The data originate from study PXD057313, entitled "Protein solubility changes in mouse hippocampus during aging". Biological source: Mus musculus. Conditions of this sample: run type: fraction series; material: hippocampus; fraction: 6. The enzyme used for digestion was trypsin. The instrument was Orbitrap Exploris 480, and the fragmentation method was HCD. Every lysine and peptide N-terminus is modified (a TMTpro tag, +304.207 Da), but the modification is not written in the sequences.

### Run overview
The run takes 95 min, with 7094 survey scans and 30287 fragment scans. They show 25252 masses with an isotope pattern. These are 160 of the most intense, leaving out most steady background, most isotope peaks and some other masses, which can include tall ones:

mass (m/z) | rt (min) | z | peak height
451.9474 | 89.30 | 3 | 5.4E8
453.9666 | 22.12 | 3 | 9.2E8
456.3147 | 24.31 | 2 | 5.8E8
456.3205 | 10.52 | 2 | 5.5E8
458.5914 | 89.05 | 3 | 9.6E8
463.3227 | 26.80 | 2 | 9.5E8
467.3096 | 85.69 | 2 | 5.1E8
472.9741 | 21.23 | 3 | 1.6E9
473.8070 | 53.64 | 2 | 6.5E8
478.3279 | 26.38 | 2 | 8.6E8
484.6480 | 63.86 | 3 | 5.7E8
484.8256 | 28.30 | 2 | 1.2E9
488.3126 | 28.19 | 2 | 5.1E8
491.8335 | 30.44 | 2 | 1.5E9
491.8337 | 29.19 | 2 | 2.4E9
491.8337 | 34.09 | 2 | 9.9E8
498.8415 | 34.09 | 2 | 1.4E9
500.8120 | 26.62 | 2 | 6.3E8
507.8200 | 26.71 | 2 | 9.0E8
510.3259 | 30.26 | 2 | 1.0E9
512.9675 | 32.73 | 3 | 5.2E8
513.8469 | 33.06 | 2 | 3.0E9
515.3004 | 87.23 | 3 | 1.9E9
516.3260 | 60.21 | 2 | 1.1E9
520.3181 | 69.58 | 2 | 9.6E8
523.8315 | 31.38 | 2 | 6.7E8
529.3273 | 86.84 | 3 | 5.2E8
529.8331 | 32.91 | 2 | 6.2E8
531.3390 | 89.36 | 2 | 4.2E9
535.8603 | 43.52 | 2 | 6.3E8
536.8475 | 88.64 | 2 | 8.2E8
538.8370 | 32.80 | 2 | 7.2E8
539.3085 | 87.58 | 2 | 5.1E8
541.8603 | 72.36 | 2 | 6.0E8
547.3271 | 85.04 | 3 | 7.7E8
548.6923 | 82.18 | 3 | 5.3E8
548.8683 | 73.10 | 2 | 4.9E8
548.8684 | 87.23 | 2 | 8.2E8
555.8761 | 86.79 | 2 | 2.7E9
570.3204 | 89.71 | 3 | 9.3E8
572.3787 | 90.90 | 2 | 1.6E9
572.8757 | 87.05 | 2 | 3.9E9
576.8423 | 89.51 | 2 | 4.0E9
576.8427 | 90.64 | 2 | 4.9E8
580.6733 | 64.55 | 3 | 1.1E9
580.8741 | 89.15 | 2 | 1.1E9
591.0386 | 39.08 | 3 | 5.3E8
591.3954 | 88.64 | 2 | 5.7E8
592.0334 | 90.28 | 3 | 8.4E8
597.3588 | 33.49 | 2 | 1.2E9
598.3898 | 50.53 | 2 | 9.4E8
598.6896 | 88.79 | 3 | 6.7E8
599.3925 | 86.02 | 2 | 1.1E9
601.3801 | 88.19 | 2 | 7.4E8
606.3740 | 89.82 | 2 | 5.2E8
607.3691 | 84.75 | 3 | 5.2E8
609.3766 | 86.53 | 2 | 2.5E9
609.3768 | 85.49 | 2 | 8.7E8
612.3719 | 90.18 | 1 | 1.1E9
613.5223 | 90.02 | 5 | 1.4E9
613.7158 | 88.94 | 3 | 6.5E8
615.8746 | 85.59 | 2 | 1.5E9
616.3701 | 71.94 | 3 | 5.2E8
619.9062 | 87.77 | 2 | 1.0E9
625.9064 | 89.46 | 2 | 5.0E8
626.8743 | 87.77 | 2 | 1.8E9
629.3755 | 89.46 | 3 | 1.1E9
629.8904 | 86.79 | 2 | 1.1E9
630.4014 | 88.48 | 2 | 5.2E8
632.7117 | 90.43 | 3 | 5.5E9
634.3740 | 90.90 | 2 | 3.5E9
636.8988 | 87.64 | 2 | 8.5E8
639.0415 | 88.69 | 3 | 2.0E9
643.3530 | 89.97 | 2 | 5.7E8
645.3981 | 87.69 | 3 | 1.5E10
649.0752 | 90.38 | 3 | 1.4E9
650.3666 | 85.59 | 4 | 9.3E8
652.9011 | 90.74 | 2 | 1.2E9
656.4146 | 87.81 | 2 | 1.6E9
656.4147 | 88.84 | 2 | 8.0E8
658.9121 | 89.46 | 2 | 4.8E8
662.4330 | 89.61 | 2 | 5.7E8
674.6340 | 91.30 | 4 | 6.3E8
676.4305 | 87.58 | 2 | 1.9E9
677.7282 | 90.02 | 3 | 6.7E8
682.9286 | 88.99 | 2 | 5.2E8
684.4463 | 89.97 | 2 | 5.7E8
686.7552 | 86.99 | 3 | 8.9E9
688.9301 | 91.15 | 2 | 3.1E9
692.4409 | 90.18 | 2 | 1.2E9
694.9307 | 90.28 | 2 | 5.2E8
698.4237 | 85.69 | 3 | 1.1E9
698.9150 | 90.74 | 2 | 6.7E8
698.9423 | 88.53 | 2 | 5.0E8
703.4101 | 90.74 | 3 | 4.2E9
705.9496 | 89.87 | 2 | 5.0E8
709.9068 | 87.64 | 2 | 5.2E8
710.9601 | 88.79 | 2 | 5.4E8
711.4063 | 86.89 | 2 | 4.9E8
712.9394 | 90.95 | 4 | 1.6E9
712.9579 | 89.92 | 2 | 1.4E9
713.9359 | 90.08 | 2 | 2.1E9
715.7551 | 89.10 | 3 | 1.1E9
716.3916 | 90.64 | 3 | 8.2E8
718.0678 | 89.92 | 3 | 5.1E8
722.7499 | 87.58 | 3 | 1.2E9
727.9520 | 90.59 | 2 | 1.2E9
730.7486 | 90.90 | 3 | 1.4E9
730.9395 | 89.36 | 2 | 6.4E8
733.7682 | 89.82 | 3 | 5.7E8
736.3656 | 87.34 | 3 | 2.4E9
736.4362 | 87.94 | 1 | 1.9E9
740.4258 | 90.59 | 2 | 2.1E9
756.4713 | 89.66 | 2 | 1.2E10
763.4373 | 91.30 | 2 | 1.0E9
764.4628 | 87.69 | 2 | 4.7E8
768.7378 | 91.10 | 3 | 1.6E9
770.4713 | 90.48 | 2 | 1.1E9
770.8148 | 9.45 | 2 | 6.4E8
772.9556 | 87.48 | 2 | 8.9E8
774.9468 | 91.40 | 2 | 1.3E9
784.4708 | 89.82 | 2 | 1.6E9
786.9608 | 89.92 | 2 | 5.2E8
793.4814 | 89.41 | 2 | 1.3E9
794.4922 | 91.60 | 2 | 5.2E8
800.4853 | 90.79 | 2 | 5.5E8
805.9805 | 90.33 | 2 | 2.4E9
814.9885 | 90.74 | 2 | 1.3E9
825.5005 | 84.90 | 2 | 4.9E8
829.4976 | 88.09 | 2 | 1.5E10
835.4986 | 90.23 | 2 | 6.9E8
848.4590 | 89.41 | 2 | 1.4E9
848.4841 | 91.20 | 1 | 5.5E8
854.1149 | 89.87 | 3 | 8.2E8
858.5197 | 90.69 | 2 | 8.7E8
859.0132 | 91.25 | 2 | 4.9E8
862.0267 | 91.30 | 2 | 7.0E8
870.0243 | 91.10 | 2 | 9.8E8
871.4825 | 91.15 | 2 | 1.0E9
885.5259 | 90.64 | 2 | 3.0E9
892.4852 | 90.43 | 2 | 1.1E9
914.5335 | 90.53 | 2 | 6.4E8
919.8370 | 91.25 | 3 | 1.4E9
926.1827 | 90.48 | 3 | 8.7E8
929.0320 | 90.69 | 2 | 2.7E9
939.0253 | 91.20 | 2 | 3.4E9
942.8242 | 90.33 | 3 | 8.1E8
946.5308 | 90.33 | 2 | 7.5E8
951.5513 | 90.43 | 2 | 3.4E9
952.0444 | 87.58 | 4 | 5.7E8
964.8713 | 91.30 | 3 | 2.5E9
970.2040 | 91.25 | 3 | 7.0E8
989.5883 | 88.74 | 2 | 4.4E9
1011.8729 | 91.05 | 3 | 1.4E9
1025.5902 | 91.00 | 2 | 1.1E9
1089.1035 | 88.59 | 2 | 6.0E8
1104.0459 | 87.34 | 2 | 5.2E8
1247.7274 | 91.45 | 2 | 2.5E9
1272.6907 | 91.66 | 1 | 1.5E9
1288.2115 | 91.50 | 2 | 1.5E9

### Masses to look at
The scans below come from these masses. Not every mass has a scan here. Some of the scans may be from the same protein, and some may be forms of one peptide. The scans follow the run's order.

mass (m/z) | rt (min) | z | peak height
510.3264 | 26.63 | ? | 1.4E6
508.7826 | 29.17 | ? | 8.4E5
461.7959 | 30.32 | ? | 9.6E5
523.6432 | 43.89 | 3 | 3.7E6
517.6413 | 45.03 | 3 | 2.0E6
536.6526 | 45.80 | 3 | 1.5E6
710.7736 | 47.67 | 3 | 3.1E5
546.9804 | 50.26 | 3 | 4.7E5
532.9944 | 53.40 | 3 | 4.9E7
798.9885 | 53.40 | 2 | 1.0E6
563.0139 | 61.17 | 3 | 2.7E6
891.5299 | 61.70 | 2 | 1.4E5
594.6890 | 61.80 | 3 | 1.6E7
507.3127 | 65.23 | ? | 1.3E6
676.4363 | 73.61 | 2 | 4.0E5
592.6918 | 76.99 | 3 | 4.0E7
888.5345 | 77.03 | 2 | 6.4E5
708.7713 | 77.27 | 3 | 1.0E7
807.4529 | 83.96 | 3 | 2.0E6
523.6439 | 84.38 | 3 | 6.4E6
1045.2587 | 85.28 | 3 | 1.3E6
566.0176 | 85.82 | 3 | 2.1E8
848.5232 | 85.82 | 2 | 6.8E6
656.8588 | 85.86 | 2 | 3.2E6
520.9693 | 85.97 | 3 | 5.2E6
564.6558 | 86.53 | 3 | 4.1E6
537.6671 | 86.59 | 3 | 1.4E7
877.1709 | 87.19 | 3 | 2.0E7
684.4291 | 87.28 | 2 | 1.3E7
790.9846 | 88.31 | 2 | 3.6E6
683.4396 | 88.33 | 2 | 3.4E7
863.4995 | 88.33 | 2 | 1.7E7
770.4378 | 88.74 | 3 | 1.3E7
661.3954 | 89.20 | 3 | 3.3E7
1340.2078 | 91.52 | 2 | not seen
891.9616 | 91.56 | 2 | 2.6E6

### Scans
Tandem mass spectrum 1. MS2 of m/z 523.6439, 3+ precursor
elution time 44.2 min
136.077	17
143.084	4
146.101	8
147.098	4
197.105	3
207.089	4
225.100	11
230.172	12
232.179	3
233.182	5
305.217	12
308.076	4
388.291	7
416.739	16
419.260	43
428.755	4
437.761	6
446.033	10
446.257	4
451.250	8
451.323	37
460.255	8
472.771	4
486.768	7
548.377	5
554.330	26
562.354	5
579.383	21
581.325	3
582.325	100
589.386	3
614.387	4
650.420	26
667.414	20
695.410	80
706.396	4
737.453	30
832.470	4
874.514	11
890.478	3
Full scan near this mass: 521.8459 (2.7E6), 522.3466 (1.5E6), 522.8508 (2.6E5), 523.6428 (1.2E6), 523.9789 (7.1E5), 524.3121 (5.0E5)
Hits:
* NYIHSAQK	0.99
From: Ubiquitin carboxyl-terminal hydrolase 8 (Usp8, Q80U87)
Fragment assignments: 582.325 (b2); 695.410 (b3); 419.260 (b1); 451.323 (y1); 737.453 (y4); 650.420 (y3); 554.330 (a2); 579.383 (y2); 667.414 (a3); 136.077 (immonium Y); 416.739 (b4++); 305.217 (intact tag); 225.100 (internal-HS); 874.514 (y5); 451.250 (b5-H2O++); 460.255 (b5++); 486.768 (b6-H2O++); 437.761 (y5++); 562.354 (y2-NH3); 428.755 (y5-H2O++); 207.089 (internal-HS-H2O); 832.470 (b4); 197.105 (internal-HS-CO)

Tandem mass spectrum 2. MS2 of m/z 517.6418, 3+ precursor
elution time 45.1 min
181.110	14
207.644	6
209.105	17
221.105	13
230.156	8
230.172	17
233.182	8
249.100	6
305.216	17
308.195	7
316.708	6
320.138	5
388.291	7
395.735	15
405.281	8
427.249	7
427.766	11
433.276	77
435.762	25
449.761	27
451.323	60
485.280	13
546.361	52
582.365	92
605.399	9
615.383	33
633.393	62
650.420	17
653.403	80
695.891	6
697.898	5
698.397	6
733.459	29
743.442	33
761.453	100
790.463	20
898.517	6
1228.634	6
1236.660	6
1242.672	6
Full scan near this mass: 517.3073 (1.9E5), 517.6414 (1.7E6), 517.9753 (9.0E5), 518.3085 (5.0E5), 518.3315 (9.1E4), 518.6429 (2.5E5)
Hits:
* QLSQHAMK	0.99
From: Ubiquitin-protein ligase E3B (Ube3b, Q9ES34)
Fragment assignments: 761.453 (b4); 582.365 (y2); 653.403 (y3); 433.276 (b1); 633.393 (b3); 451.323 (y1); 546.361 (b2); 615.383 (b3-H2O); 743.442 (b4-H2O); 733.459 (a4); 449.761 (b5++); 790.463 (y4); 305.216 (intact tag); 209.105 (internal-HA); 395.735 (y4++); 181.110 (internal-HA-CO); 485.280 (b6++); 605.399 (a3); 405.281 (a1); 898.517 (b5)

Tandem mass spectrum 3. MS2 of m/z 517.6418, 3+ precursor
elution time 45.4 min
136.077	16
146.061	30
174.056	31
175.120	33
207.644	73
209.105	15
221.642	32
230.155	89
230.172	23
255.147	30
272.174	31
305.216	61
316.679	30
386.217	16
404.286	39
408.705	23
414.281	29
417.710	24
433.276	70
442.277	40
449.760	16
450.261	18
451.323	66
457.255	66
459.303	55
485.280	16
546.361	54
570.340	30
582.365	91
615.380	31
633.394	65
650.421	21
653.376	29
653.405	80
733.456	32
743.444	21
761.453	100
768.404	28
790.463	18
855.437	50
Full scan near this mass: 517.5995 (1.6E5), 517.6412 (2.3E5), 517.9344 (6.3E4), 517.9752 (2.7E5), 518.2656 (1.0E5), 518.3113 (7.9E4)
Same precursor as scan 2 and at about the same time. Recurring here: that scan's b3, b4, b5++, b6++, y1, y2, y3 and y4.
Hits:
* QLSQHAMK	0.99
From: Ubiquitin-protein ligase E3B (Ube3b, Q9ES34)
Fragment assignments: 761.453 (b4); 582.365 (y2); 653.405 (y3); 433.276 (b1); 451.323 (y1); 633.394 (b3); 305.216 (intact tag); 546.361 (b2); 733.456 (a4); 615.380 (b3-H2O); 743.444 (b4-H2O); 790.463 (y4); 450.261 (b5++ isotope); 449.760 (b5++); 485.280 (b6++)

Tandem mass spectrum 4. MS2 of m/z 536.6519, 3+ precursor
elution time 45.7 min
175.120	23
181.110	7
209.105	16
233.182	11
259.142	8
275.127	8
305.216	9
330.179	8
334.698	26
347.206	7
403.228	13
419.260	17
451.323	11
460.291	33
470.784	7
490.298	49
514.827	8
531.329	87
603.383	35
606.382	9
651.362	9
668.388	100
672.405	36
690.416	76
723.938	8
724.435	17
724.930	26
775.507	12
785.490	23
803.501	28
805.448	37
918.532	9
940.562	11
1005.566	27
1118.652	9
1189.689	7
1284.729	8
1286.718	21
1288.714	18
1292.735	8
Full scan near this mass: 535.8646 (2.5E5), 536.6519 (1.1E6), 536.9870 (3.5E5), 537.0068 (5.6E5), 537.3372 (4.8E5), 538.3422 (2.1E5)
Hits:
* NAISIHHALATR	0.99
From: PH and SEC7 domain-containing protein 1 (Psd, Q5DTT2)
Fragment assignments: 668.388 (y6); 531.329 (y5); 690.416 (b4); 490.298 (b2); 805.448 (y7); 672.405 (b4-H2O); 603.383 (b3); 460.291 (y4); 803.501 (b5); 1005.566 (y9); 334.698 (y6++); 175.120 (y1); 785.490 (b5-H2O); 419.260 (b1); 209.105 (internal-HA); 403.228 (y7++); 775.507 (a5); 940.562 (b6); 1118.652 (y10); 651.362 (y6-NH3); 918.532 (y8); 305.216 (intact tag); 330.179 (y3-NH3); 275.127 (internal-HH); 259.142 (y2-NH3); 1189.689 (y11); 181.110 (internal-HA-CO); 347.206 (y3); 470.784 (b6++)

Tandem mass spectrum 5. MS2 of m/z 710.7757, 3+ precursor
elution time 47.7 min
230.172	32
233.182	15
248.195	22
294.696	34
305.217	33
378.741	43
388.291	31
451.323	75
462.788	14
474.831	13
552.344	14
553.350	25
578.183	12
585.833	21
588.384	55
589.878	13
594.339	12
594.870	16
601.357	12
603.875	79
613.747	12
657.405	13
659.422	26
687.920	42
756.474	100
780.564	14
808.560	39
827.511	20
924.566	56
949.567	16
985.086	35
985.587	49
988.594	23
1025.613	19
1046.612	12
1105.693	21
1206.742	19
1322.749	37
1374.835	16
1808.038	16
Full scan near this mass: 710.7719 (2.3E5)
Hits:
* AKPAETPAPAHK	0.99
From: Dihydrolipoyllysine-residue succinyltransferase component of 2-oxoglutarate dehydrogenase complex, mitochondrial (Dlst, Q9D2G2)
Fragment assignments: 756.474 (y4); 603.875 (b6++); 451.323 (y1); 924.566 (y6); 588.384 (y2); 378.741 (y4++); 687.920 (b8++); 808.560 (b2); 1322.749 (y10); 294.696 (y2++); 305.217 (intact tag); 659.422 (y3); 553.350 (b5++); 1105.693 (b5); 827.511 (y5); 1206.742 (b6); 1025.613 (y7); 1374.835 (b8); 594.870 (b6-H2O++); 780.564 (a2); 462.788 (y6++)

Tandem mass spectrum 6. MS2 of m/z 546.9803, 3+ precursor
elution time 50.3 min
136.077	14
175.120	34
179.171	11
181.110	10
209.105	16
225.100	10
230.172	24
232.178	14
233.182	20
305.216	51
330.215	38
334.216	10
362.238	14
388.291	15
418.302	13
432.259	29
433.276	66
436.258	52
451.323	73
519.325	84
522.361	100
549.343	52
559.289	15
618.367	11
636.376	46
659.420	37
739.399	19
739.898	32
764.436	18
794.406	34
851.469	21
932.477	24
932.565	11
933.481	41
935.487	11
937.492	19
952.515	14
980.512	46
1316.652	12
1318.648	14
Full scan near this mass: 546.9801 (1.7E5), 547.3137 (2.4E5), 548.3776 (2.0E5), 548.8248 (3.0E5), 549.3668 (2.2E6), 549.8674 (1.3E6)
Hits:
* MLSQSEHAK	0.99
From: Nesprin-1 (Syne1, Q6ZWR6)
Fragment assignments: 522.361 (y2); 451.323 (y1); 549.343 (b2); 436.258 (b1); 305.216 (intact tag); 636.376 (b3); 980.512 (b6); 330.215 (y3++); 659.420 (y3); 851.469 (b5); 764.436 (b4); 209.105 (internal-HA); 559.289 (b7++); 952.515 (a6); 618.367 (b3-H2O); 181.110 (internal-HA-CO)

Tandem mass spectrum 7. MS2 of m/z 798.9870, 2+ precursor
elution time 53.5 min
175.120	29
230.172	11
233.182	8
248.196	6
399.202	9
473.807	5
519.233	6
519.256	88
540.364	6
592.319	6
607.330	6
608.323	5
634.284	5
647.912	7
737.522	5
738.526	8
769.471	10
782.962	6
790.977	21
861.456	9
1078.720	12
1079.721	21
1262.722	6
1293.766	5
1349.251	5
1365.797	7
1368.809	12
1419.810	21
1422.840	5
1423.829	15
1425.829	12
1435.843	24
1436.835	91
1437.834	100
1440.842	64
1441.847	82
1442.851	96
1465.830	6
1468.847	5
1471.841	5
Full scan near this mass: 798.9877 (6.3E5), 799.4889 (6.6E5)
Hits:
* KILDSQER	0.98
From: Regulator of G-protein signaling 6 (Rgs6, Q9Z2H2) (or a close relative)
Fragment assignments: 519.256 (y4); 175.120 (y1); 1078.720 (b4); 737.522 (b1); 634.284 (y5)

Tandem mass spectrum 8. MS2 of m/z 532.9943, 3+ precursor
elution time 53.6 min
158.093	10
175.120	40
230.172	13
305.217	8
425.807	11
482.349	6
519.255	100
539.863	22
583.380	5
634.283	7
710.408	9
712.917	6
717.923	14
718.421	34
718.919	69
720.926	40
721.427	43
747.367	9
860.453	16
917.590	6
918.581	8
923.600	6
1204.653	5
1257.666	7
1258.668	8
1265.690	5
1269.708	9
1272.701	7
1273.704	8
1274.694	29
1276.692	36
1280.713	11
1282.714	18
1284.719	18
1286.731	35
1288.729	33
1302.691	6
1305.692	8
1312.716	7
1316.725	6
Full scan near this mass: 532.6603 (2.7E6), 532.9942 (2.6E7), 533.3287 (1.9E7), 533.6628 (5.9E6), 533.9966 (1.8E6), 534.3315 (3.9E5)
Same neutral mass as scan 7, in a different charge state and at about the same time. The peaks in common include that scan's y1, y4 and y5.
Hits:
* KILDSQER	0.99
From: Regulator of G-protein signaling 6 (Rgs6, Q9Z2H2) (or a close relative)
Fragment assignments: 519.255 (y4); 175.120 (y1); 539.863 (b4++); 860.453 (y7); 425.807 (b2++); 158.093 (y1-NH3); 747.367 (y6); 305.217 (intact tag); 634.283 (y5); 482.349 (b3++); 583.380 (b5++)

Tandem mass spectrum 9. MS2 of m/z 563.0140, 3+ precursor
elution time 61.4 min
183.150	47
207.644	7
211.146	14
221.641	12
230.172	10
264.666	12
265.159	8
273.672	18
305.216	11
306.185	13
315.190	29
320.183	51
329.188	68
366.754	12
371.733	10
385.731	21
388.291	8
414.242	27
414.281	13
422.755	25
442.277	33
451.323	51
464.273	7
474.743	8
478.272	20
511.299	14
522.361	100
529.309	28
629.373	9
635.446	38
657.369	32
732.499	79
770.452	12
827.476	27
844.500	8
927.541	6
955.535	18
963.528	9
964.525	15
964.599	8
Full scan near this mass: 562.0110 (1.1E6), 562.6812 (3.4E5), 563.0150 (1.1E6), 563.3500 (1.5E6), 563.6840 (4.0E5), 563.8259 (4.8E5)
Hits:
* HSQLGQPLAK	0.99
From: Nesprin-1 (Syne1, Q6ZWR6)
Fragment assignments: 522.361 (y2); 732.499 (y4); 329.188 (b3++); 451.323 (y1); 320.183 (b3-H2O++); 183.150 (internal-PL-CO); 635.446 (y3); 442.277 (b1); 657.369 (b3); 529.309 (b2); 414.242 (b5++); 827.476 (b5); 385.731 (b4++); 478.272 (b6++); 955.535 (b6); 211.146 (internal-PL); 511.299 (b2-H2O); 414.281 (a1); 770.452 (b4); 221.641 (b1++); 366.754 (y4++); 305.216 (intact tag); 629.373 (a3); 265.159 (b2++); 927.541 (a6)

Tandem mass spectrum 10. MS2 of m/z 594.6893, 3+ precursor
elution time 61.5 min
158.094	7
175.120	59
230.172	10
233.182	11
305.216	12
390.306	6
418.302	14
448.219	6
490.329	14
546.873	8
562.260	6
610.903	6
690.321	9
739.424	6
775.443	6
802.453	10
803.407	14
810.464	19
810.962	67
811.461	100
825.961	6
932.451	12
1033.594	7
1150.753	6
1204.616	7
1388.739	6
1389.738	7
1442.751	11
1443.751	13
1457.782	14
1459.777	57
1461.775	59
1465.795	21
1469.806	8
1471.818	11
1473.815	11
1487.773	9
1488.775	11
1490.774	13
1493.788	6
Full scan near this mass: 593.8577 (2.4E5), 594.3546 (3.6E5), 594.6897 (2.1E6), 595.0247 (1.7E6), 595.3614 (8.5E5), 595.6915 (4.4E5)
Hits:
* IKEIQNTGDR	0.99
From: Plectin (Plec, Q9QXS1)
Fragment assignments: 175.120 (y1); 418.302 (b1); 803.407 (y7); 490.329 (b3++); 305.216 (intact tag); 932.451 (y8); 690.321 (y6); 546.873 (b4++); 158.094 (y1-NH3); 562.260 (y5); 390.306 (a1); 610.903 (b5++); 448.219 (y4)

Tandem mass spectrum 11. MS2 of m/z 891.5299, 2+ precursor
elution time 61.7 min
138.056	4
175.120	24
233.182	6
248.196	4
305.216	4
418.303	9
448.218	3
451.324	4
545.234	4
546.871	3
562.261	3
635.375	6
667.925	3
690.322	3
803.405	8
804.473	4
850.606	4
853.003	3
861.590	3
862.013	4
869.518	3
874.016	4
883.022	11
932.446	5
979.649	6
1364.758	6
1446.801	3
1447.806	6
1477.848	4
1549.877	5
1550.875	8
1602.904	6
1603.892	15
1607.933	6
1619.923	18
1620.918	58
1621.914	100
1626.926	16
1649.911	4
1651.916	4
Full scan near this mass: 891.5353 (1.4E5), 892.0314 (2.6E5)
The same neutral mass as scan 10, in a different charge state and at about the same time. The peaks in common include scan 10's b1, y1, y4, y5, y6, y7 and y8.
Hits:
* IKEIQNTGDR	0.99
From: Plectin (Plec, Q9QXS1)
Fragment assignments: 175.120 (y1); 883.022 (parent-NH3++); 418.303 (b1); 803.405 (y7); 1607.933 (b9); 979.649 (b3); 1364.758 (y9); 932.446 (y8); 305.216 (intact tag); 545.234 (y5-NH3); 804.473 (b9++); 850.606 (b2); 667.925 (b6++); 562.261 (y5); 448.218 (y4); 690.322 (y6)

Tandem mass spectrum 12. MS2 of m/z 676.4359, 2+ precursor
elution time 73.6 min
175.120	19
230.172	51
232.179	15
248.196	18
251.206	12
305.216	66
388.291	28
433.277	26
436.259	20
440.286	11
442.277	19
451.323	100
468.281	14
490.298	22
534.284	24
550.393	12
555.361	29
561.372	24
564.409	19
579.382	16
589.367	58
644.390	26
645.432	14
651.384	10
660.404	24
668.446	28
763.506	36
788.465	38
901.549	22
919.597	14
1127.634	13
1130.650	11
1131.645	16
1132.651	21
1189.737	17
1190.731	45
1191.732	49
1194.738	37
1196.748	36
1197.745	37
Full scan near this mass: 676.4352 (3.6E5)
Hits:
* QGVAQLK	0.99
From: Ras GTPase-activating protein 4 (Rasa4, Q6PFQ7)
Fragment assignments: 451.323 (y1); 305.216 (intact tag); 589.367 (b3); 788.465 (b5); 763.506 (y4); 433.277 (b1); 660.404 (b4); 561.372 (a3); 490.298 (b2); 901.549 (b6); 564.409 (y2); 919.597 (y6)

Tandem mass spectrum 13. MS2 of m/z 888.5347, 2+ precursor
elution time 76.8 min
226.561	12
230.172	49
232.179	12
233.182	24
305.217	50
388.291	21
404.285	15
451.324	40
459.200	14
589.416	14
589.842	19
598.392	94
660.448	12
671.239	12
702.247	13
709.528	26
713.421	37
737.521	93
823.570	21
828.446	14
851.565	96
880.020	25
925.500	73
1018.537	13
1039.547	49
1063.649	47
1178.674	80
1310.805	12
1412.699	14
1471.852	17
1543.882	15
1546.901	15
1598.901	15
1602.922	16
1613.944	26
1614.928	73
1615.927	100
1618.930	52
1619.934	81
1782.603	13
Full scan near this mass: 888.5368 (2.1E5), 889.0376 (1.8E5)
Hits:
* KNPDDFK	0.99
From: AP-2 complex subunit alpha-1 (Ap2a1, P17426)
Fragment assignments: 851.565 (b2); 598.392 (y2); 737.521 (b1); 1178.674 (b5); 925.500 (y5); 305.217 (intact tag); 1039.547 (y6); 1063.649 (b4); 451.324 (y1); 713.421 (y3); 709.528 (a1); 880.020 (parent-NH3++); 823.570 (a2); 589.842 (b5++); 828.446 (y4)

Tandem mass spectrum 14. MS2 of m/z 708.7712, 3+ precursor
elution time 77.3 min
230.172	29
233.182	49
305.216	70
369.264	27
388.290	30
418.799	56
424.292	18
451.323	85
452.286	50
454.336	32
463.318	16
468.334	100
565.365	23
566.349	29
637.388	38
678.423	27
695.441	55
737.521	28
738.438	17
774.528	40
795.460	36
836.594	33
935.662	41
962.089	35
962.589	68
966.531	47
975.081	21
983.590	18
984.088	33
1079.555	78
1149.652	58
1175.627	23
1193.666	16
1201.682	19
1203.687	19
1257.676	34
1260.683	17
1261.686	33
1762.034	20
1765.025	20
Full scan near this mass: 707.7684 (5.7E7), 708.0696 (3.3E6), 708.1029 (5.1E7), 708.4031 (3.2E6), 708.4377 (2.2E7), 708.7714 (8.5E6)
Hits:
* KVSVSATPGHTK	0.70
* KVVSSATPGHTK	0.10
* other	0.20
The order of two neighbouring residues is in doubt.
From: Large subunit GTPase 1 homolog (Lsg1, Q3UM18), if the peptide is right
Fragment assignments, assuming the first: 451.323 (y1); 305.216 (intact tag); 418.799 (b2++); 836.594 (b2); 737.521 (b1); 369.264 (b1++)

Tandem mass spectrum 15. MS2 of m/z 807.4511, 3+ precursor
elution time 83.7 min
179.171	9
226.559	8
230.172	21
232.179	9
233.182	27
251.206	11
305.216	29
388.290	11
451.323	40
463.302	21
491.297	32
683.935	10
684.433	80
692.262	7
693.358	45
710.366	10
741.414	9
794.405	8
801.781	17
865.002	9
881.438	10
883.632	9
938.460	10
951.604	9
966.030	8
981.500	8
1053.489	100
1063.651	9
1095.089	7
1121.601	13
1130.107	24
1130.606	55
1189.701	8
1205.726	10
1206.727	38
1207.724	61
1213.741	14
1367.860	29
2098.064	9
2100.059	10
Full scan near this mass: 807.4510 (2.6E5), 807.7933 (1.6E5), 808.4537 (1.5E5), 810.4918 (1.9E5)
Hits:
* WSDTSGDPSATQKK	0.99
From: Nesprin-1 (Syne1, Q6ZWR6)
Fragment assignments: 1053.489 (b7); 684.433 (y7++); 693.358 (b3); 451.323 (y1); 491.297 (b1); 1367.860 (y7); 305.216 (intact tag); 463.302 (a1); 801.781 (parent-NH3+++); 881.438 (b5); 938.460 (b6); 883.632 (y2); 794.405 (b4)

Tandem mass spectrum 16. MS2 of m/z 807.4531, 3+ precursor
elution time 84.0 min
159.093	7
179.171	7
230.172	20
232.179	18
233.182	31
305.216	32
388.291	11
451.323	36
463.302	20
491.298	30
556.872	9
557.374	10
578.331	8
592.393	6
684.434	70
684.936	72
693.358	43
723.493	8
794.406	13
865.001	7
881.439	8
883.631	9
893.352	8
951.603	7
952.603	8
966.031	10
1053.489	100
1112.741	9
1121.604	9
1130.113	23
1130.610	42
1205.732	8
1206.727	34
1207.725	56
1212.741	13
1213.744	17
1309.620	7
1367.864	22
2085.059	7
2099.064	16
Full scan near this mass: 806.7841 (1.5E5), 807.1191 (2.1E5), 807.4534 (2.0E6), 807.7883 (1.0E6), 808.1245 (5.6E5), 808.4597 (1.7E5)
The same precursor as scan 15 and at about the same time. Shared peaks include scan 15's b3, b4, b5, b7, y1, y2, y7 and y7++.
Hits:
* WSDTSGDPSATQKK	0.99
From: Nesprin-1 (Syne1, Q6ZWR6)
Fragment assignments: 1053.489 (b7); 684.936 (y7++ isotope); 684.434 (y7++); 693.358 (b3); 451.323 (y1); 305.216 (intact tag); 491.298 (b1); 1367.864 (y7); 463.302 (a1); 794.406 (b4); 557.374 (y4++ isotope); 1112.741 (y4); 883.631 (y2); 556.872 (y4++); 578.331 (b2); 881.439 (b5); 159.093 (immonium W); 592.393 (y5++)

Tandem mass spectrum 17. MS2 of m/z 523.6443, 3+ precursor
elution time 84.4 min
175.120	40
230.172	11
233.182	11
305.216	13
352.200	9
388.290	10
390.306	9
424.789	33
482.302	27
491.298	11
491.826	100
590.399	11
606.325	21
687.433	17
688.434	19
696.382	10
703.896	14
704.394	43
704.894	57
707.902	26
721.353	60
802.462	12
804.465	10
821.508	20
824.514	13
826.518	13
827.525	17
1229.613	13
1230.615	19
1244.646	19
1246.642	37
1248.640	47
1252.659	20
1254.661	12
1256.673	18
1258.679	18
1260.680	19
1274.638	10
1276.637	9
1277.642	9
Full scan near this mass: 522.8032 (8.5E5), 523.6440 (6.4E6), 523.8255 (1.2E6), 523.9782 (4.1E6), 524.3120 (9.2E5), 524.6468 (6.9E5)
Hits:
* WDDLQKR	0.95
From: Nesprin-1 (Syne1, Q6ZWR6)
Fragment assignments: 721.353 (b3); 175.120 (y1); 424.789 (y4++); 482.302 (y5++); 606.325 (b2); 305.216 (intact tag); 590.399 (y2-NH3); 491.298 (b1)

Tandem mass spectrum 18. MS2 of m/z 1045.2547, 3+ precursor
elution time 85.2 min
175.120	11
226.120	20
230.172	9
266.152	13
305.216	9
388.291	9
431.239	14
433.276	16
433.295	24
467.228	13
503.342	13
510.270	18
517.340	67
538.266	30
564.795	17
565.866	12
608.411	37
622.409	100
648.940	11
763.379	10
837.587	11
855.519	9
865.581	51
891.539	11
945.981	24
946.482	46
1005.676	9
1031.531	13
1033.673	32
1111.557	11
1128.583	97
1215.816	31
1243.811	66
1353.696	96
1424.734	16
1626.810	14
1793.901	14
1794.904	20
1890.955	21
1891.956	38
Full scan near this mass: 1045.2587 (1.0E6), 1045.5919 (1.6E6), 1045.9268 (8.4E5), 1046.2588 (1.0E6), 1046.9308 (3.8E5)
Hits:
* QKPAPLPPASNAPQPGSSQQIQQR	0.99
From: Apoptosis-stimulating of p53 protein 1 (Ppp1r13b, Q62415)
Fragment assignments: 622.409 (b6++); 1128.583 (y10); 1353.696 (y12); 517.340 (b4++); 1243.811 (b6); 865.581 (b2); 946.482 (y18++ isotope); 1891.956 (y18 isotope); 1033.673 (b4); 1215.816 (a6); 538.266 (internal-PPASNA); 945.981 (y18++); 433.295 (b2++); 1890.955 (y18); 226.120 (internal-PQ); 1794.904 (y17 isotope); 564.795 (y10++); 433.276 (b1); 1424.734 (y13); 1793.901 (y17); 431.239 (y3); 1031.531 (y9); 467.228 (internal-PPASN); 266.152 (internal-PAP); 565.866 (b5++); 837.587 (a2); 175.120 (y1); 1111.557 (y10-NH3); 855.519 (b11++); 1005.676 (a4); 305.216 (intact tag)

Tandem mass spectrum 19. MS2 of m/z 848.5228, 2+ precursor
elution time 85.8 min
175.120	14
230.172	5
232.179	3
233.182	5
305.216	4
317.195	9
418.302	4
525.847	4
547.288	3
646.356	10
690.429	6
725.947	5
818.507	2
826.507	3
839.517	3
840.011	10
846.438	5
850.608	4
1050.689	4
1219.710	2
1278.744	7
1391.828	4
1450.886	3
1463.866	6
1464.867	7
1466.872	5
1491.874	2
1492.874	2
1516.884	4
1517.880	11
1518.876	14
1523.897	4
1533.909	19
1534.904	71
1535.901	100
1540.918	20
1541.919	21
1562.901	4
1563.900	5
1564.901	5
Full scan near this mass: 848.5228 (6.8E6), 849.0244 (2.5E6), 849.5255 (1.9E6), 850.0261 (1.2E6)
Hits:
* LKAEVTEAAR	0.99
From: Plectin (Plec, Q9QXS1)
Fragment assignments: 175.120 (y1); 840.011 (parent-NH3++); 646.356 (y6); 317.195 (y3); 1278.744 (y9); 690.429 (b7++); 846.438 (y8); 725.947 (b8++); 1050.689 (b4); 305.216 (intact tag); 418.302 (b1); 850.608 (b2); 839.517 (parent-H2O++); 547.288 (y5); 1450.886 (b8)

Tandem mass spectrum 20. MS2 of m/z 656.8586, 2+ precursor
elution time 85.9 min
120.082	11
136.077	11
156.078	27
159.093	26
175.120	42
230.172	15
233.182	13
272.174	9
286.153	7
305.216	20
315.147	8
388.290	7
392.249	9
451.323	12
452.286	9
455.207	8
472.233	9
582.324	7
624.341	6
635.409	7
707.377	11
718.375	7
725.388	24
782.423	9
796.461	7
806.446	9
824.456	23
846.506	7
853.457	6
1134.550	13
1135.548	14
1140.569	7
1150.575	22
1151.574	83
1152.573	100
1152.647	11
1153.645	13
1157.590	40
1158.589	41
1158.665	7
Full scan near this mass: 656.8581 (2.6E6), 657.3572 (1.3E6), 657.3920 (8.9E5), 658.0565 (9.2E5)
Hits:
* SMTTVWQR	0.99
From: Nesprin-1 (Syne1, Q6ZWR6)
Fragment assignments: 175.120 (y1); 159.093 (immonium W); 725.388 (b4); 824.456 (b5); 305.216 (intact tag); 707.377 (b4-H2O); 806.446 (b5-H2O); 472.233 (y3-NH3); 392.249 (b1); 286.153 (y2-NH3); 796.461 (a5); 624.341 (b3)

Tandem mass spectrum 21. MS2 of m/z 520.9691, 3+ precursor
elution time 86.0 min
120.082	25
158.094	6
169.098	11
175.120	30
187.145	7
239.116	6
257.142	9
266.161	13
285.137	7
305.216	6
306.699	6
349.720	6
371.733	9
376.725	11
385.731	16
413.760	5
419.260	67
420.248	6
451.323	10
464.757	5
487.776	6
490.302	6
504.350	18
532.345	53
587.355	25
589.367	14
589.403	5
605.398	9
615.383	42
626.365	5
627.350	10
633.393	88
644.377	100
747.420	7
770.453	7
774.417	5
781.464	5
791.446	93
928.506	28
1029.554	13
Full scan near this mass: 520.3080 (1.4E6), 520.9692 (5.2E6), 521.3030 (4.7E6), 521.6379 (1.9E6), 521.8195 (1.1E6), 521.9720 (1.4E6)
Hits:
* NITHFGPTTLR	0.99
From: tRNA (guanine(6)-N(2))-methyltransferase THUMP3 (Thumpd3, P97770)
Fragment assignments: 644.377 (y6); 791.446 (y7); 633.393 (b3); 419.260 (b1); 532.345 (b2); 615.383 (b3-H2O); 175.120 (y1); 928.506 (y8); 587.355 (y5); 120.082 (immonium F); 504.350 (a2); 385.731 (b4++); 1029.554 (y9); 376.725 (b4-H2O++); 627.350 (y6-NH3); 257.142 (internal-HF-CO); 605.398 (a3); 770.453 (b4); 285.137 (internal-HF); 158.094 (y1-NH3); 487.776 (b6++); 305.216 (intact tag); 239.116 (internal-TH); 490.302 (y4); 626.365 (y6-H2O); 464.757 (y8++); 774.417 (y7-NH3)

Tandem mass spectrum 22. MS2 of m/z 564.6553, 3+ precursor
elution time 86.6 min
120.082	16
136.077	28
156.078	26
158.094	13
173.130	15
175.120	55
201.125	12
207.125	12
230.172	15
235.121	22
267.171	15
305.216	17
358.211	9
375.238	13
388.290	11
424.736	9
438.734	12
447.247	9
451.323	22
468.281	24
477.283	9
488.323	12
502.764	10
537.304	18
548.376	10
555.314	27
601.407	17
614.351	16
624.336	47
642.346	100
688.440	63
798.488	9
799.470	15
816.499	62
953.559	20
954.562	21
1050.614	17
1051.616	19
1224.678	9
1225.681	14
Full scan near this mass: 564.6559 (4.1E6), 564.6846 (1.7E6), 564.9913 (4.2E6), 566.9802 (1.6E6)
Hits:
* YSSPHQSLLSIR	0.99
From: Sodium channel protein type 1 subunit alpha (Scn1a, A2APX8)
Fragment assignments: 642.346 (b3); 688.440 (y6); 816.499 (y7); 175.120 (y1); 624.336 (b3-H2O); 136.077 (immonium Y); 555.314 (b2); 468.281 (b1); 235.121 (internal-PH); 954.562 (y8 isotope); 953.559 (y8); 1051.616 (y9 isotope); 537.304 (b2-H2O); 305.216 (intact tag); 601.407 (y5); 1050.614 (y9); 614.351 (a3); 799.470 (y7-NH3); 173.130 (internal-SL-CO); 158.094 (y1-NH3); 375.238 (y3); 488.323 (y4); 438.734 (b5++); 207.125 (internal-PH-CO); 201.125 (internal-SL); 502.764 (b6++); 798.488 (y7-H2O); 358.211 (y3-NH3); 477.283 (y8++); 1224.678 (y11)

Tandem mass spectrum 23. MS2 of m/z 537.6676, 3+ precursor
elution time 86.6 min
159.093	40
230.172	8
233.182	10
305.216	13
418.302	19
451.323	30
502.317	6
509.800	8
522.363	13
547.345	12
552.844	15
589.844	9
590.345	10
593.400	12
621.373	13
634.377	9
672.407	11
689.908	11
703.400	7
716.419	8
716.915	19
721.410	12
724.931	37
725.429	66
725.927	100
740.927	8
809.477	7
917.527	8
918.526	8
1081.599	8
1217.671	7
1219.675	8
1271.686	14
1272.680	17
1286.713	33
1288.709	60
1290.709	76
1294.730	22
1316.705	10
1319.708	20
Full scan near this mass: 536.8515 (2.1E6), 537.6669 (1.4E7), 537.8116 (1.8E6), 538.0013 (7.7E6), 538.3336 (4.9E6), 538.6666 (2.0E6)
Hits:
* LDRLSEAAK	0.90
From: Neurofilament heavy polypeptide (Nefh, P19246)
Fragment assignments: 451.323 (y1); 418.302 (b1); 522.363 (y2); 305.216 (intact tag); 593.400 (y3); 672.407 (b3-NH3); 509.800 (b6++); 809.477 (y5)

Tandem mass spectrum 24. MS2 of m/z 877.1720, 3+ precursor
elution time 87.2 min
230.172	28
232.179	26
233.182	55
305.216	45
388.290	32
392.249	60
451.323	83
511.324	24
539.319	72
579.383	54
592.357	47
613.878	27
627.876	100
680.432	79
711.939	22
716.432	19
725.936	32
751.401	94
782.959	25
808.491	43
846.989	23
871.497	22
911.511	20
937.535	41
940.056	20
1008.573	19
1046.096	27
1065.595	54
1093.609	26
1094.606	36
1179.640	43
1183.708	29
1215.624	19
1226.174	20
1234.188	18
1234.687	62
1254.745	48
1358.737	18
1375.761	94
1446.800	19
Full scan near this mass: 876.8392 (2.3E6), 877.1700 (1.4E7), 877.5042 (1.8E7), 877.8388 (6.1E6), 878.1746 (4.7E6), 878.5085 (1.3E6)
Hits:
* SFPDKAPVNGAEQTQK	0.99
From: Tight junction protein 1 (Tjp1, P39447)
Fragment assignments: 627.876 (b6++); 1375.761 (y10); 751.401 (b4); 451.323 (y1); 680.432 (y3); 539.319 (b2); 392.249 (b1); 579.383 (y2); 1065.595 (y7); 1254.745 (b6); 592.357 (b5++); 305.216 (intact tag); 1179.640 (y8); 808.491 (y4); 937.535 (y5); 725.936 (b8++); 1183.708 (b5); 1046.096 (y14++); 782.959 (b9++); 511.324 (a2); 846.989 (b11++); 871.497 (parent-NH3+++); 940.056 (y12++); 911.511 (b12++); 716.432 (internal-PDKA); 1446.800 (y11); 1008.573 (y6); 1358.737 (y10-NH3)

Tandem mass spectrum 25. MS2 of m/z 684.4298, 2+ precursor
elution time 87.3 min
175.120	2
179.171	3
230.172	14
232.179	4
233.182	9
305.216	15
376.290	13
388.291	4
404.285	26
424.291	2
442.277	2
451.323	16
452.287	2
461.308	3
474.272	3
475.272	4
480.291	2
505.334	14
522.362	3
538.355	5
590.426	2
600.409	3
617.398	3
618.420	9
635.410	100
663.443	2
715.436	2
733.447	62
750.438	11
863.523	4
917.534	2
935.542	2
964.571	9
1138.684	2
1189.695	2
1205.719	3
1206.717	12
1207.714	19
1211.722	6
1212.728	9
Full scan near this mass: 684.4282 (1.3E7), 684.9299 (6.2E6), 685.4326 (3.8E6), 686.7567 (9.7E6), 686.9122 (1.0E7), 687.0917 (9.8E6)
Hits:
* VTLDPSK	0.99
From: Isoform 2 of MAP/microtubule affinity-regulating kinase 4 (Mark4, Q8CIP4-2)
Fragment assignments: 635.410 (y3); 733.447 (b4); 404.285 (b1); 451.323 (y1); 305.216 (intact tag); 505.334 (b2); 376.290 (a1); 750.438 (y4); 618.420 (b3); 964.571 (y6); 538.355 (y2); 863.523 (y5); 474.272 (y6-NH3++); 600.409 (b3-H2O); 617.398 (y3-H2O); 917.534 (b6); 590.426 (a3); 715.436 (b4-H2O)

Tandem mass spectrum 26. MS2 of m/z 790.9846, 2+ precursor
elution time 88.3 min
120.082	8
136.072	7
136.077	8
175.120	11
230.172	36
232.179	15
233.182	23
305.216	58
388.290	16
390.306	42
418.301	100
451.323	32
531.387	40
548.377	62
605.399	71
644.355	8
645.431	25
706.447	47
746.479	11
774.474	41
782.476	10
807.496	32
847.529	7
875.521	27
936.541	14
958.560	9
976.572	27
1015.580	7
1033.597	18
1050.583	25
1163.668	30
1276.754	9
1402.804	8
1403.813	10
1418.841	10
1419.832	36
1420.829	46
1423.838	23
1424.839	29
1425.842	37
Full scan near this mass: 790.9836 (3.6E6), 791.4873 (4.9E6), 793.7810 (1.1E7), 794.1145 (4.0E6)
Hits:
* ILNETTGPK	0.99
From: Receptor tyrosine-protein kinase erbB-4 (Erbb4, Q61527)
Fragment assignments: 418.301 (b1); 605.399 (y3); 548.377 (y2); 305.216 (intact tag); 706.447 (y4); 390.306 (a1); 774.474 (b4); 531.387 (b2); 807.496 (y5); 451.323 (y1); 1163.668 (y8); 976.572 (b6); 875.521 (b5); 645.431 (b3); 1050.583 (y7); 1033.597 (b7); 936.541 (y6); 746.479 (a4); 782.476 (parent-NH3++); 958.560 (b6-H2O); 847.529 (a5); 1015.580 (b7-H2O)

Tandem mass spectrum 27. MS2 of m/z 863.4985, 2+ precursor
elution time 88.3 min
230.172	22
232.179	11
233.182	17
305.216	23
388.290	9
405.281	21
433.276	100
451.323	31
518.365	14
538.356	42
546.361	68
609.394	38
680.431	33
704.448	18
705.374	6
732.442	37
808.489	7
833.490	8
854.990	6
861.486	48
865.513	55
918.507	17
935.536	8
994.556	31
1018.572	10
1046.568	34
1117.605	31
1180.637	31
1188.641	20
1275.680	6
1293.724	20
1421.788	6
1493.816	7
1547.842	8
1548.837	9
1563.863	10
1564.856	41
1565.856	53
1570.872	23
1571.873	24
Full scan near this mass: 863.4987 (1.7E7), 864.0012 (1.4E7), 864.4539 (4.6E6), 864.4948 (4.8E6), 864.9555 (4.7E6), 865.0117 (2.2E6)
Hits:
* QLWEGQAASK	0.99
From: Nesprin-1 (Syne1, Q6ZWR6)
Fragment assignments: 433.276 (b1); 546.361 (b2); 865.513 (y6); 861.486 (b4); 538.356 (y2); 609.394 (y3); 732.442 (b3); 1046.568 (b6); 680.431 (y4); 1180.637 (y8); 451.323 (y1); 994.556 (y7); 1117.605 (b7); 305.216 (intact tag); 405.281 (a1); 1188.641 (b8); 1293.724 (y9); 704.448 (a3); 918.507 (b5); 518.365 (a2); 1018.572 (a6); 833.490 (a4); 808.489 (y5); 854.990 (parent-NH3++); 1275.680 (b9)

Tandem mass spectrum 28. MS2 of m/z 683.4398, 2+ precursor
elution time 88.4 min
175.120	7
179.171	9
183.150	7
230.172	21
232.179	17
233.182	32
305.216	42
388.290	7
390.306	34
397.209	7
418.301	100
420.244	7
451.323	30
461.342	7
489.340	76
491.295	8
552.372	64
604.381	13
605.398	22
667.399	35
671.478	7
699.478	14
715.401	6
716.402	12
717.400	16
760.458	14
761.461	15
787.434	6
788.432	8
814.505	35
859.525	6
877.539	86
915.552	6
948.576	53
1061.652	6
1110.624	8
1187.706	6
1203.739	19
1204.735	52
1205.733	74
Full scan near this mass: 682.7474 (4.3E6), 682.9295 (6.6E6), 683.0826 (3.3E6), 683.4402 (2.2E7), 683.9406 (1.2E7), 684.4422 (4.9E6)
Hits:
* IAPIDTK	0.98
From: Junctional cadherin 5-associated protein (Jcad, Q5DTX6)
Fragment assignments: 418.301 (b1); 877.539 (y5); 489.340 (b2); 552.372 (y2); 948.576 (y6); 305.216 (intact tag); 814.505 (b5); 667.399 (y3); 390.306 (a1); 451.323 (y1); 699.478 (b4); 461.342 (a2); 671.478 (a4); 397.209 (internal-APID); 859.525 (y5-H2O); 915.552 (b6)

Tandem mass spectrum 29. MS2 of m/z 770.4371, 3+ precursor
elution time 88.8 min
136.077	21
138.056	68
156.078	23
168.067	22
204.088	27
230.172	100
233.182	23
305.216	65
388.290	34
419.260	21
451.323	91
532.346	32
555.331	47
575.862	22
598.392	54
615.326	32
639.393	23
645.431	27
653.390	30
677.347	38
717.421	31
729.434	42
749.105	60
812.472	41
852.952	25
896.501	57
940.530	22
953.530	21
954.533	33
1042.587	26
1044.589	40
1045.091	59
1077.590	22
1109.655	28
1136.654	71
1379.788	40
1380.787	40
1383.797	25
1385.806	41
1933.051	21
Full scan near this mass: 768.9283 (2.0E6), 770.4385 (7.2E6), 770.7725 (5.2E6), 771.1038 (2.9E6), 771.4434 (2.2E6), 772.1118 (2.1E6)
Hits:
* NEEKPVQM[+15.9949]MFK	0.98
From: Serpin B6 (Serpinb6, Q60854)
Fragment assignments: 451.323 (y1); 1136.654 (y7-CH4SO); 305.216 (intact tag); 749.105 (parent-CH4SO+++); 598.392 (y2); 555.331 (b4++); 729.434 (y3); 812.472 (y4-CH4SO); 677.347 (b3); 717.421 (b7++); 653.390 (b6++); 1109.655 (b4); 940.530 (y5-CH4SO); 419.260 (b1)

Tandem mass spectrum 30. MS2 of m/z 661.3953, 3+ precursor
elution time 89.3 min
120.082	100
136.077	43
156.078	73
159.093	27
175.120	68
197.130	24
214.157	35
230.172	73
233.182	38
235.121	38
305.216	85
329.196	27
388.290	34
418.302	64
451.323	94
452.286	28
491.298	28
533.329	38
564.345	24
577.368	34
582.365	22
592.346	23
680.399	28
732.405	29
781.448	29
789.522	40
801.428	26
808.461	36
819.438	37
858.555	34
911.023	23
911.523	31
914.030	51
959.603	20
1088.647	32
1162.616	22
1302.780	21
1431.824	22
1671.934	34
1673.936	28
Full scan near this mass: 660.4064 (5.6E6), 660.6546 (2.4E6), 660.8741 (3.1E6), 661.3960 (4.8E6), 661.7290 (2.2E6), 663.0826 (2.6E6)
Hits:
* FVETIETPKPGR	0.99
From: Zinc transporter ZIP6 (Slc39a6, Q8C145)
Fragment assignments: 120.082 (immonium F); 305.216 (intact tag); 175.120 (y1); 858.555 (y5); 1088.647 (y7); 781.448 (b4); 680.399 (b3); 452.286 (b1); 329.196 (y3); 1431.824 (y10); 1302.780 (y9); 959.603 (y6)

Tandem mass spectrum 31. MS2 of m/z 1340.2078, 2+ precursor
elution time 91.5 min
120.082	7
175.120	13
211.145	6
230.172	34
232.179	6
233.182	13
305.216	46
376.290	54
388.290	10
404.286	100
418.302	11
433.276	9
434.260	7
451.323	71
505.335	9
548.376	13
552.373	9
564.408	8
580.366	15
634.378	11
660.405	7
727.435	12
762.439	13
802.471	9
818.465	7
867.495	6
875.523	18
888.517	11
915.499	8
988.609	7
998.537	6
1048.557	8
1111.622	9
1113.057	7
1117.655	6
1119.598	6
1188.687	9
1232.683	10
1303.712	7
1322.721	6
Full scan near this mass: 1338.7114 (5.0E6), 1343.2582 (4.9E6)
Hits:
* VPSTETEALASNLM[+15.9949]GMFEK	0.95
From: Rab GDP dissociation inhibitor alpha (Gdi1, P50396)
Fragment assignments: 404.286 (b1); 451.323 (y1); 376.290 (a1); 305.216 (intact tag); 580.366 (y2); 727.435 (y3); 1232.683 (b9); 1111.622 (y7-CH4SO); 915.499 (y5); 1048.557 (b7); 818.465 (b5); 120.082 (immonium F); 1303.712 (b10); 1119.598 (b8); 998.537 (y6-CH4SO)

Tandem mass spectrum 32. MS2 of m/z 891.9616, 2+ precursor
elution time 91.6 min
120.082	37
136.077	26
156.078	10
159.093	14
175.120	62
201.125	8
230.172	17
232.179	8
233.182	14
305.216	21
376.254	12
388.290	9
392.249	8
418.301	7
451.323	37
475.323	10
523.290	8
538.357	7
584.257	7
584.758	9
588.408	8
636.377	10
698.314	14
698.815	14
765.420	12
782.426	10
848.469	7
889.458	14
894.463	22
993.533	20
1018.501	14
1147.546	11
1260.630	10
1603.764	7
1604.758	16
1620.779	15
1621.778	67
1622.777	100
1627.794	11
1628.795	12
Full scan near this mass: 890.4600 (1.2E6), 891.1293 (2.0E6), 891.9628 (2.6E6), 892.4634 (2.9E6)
Hits:
* SMLEEVISNWDR	0.99
From: Nesprin-1 (Syne1, Q6ZWR6)
Fragment assignments: 175.120 (y1); 894.463 (b5); 305.216 (intact tag); 993.533 (b6); 1018.501 (y8); 889.458 (y7); 159.093 (immonium W); 765.420 (b4); 1147.546 (y9); 636.377 (b3); 1260.630 (y10); 392.249 (b1); 523.290 (b2)

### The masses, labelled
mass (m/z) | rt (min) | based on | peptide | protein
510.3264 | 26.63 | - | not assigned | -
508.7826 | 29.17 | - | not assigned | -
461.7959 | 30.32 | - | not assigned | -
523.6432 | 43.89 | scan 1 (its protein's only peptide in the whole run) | NYIHSAQK | Usp8 (rests on one peptide)
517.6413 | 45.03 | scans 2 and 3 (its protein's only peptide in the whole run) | QLSQHAMK | Ube3b (rests on one peptide)
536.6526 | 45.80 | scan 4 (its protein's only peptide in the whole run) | NAISIHHALATR | Psd (rests on one peptide)
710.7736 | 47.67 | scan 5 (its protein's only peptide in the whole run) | AKPAETPAPAHK | Dlst (rests on one peptide)
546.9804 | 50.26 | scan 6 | MLSQSEHAK | Syne1
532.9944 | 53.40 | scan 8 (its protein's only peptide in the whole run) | KILDSQER | Rgs6 (or a close relative) (rests on one peptide)
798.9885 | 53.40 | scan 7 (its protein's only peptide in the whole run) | KILDSQER | Rgs6 (or a close relative) (rests on one peptide)
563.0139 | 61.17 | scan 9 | HSQLGQPLAK | Syne1
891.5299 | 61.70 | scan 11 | IKEIQNTGDR | Plec
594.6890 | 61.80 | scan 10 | IKEIQNTGDR | Plec
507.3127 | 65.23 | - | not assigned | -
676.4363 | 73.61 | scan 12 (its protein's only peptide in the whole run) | QGVAQLK | Rasa4 (rests on one peptide)
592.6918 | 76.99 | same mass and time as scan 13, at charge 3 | KNPDDFK | Ap2a1
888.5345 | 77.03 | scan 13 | KNPDDFK | Ap2a1
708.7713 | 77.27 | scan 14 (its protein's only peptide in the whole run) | KVSVSATPGHTK (uncertain) | Lsg1, if the peptide is right (rests on one peptide)
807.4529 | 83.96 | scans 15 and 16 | WSDTSGDPSATQKK | Syne1
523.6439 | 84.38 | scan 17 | WDDLQKR | Syne1
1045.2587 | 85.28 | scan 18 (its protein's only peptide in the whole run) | QKPAPLPPASNAPQPGSSQQIQQR | Ppp1r13b (rests on one peptide)
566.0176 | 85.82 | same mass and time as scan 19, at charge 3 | LKAEVTEAAR | Plec
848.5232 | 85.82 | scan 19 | LKAEVTEAAR | Plec
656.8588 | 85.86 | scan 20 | SMTTVWQR | Syne1
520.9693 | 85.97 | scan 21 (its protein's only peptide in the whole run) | NITHFGPTTLR | Thumpd3 (rests on one peptide)
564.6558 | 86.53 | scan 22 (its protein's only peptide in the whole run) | YSSPHQSLLSIR | Scn1a (rests on one peptide)
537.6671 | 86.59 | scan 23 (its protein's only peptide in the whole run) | LDRLSEAAK | Nefh (rests on one peptide)
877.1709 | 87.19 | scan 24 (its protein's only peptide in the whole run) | SFPDKAPVNGAEQTQK | Tjp1 (rests on one peptide)
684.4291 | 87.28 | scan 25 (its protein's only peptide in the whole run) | VTLDPSK | Mark4 (rests on one peptide)
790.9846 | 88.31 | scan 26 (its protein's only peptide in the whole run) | ILNETTGPK | Erbb4 (rests on one peptide)
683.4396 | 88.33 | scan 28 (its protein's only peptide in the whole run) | IAPIDTK | Jcad (rests on one peptide)
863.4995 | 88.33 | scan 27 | QLWEGQAASK | Syne1
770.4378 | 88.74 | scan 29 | NEEKPVQM[+15.9949]MFK | Serpinb6
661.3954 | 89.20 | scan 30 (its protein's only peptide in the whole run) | FVETIETPKPGR | Slc39a6 (rests on one peptide)
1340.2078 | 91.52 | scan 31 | VPSTETEALASNLM[+15.9949]GMFEK | Gdi1
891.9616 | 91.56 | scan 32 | SMLEEVISNWDR | Syne1

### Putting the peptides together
- Scans 6, 9, 15, 16, 17, 20, 27 and 32: 7 peptides of Nesprin-1 (Syne1, Q6ZWR6). These scans cover residues 606-617, 635-643, 2864-2877, 3237-3246, 5182-5189, 5488-5497 and 8092-8098 of its 8799 residues.
- Scans 10, 11 and 19: 2 peptides of Plectin (Plec, Q9QXS1). These scans cover residues 817-826 and 2357-2366 of its 4691 residues.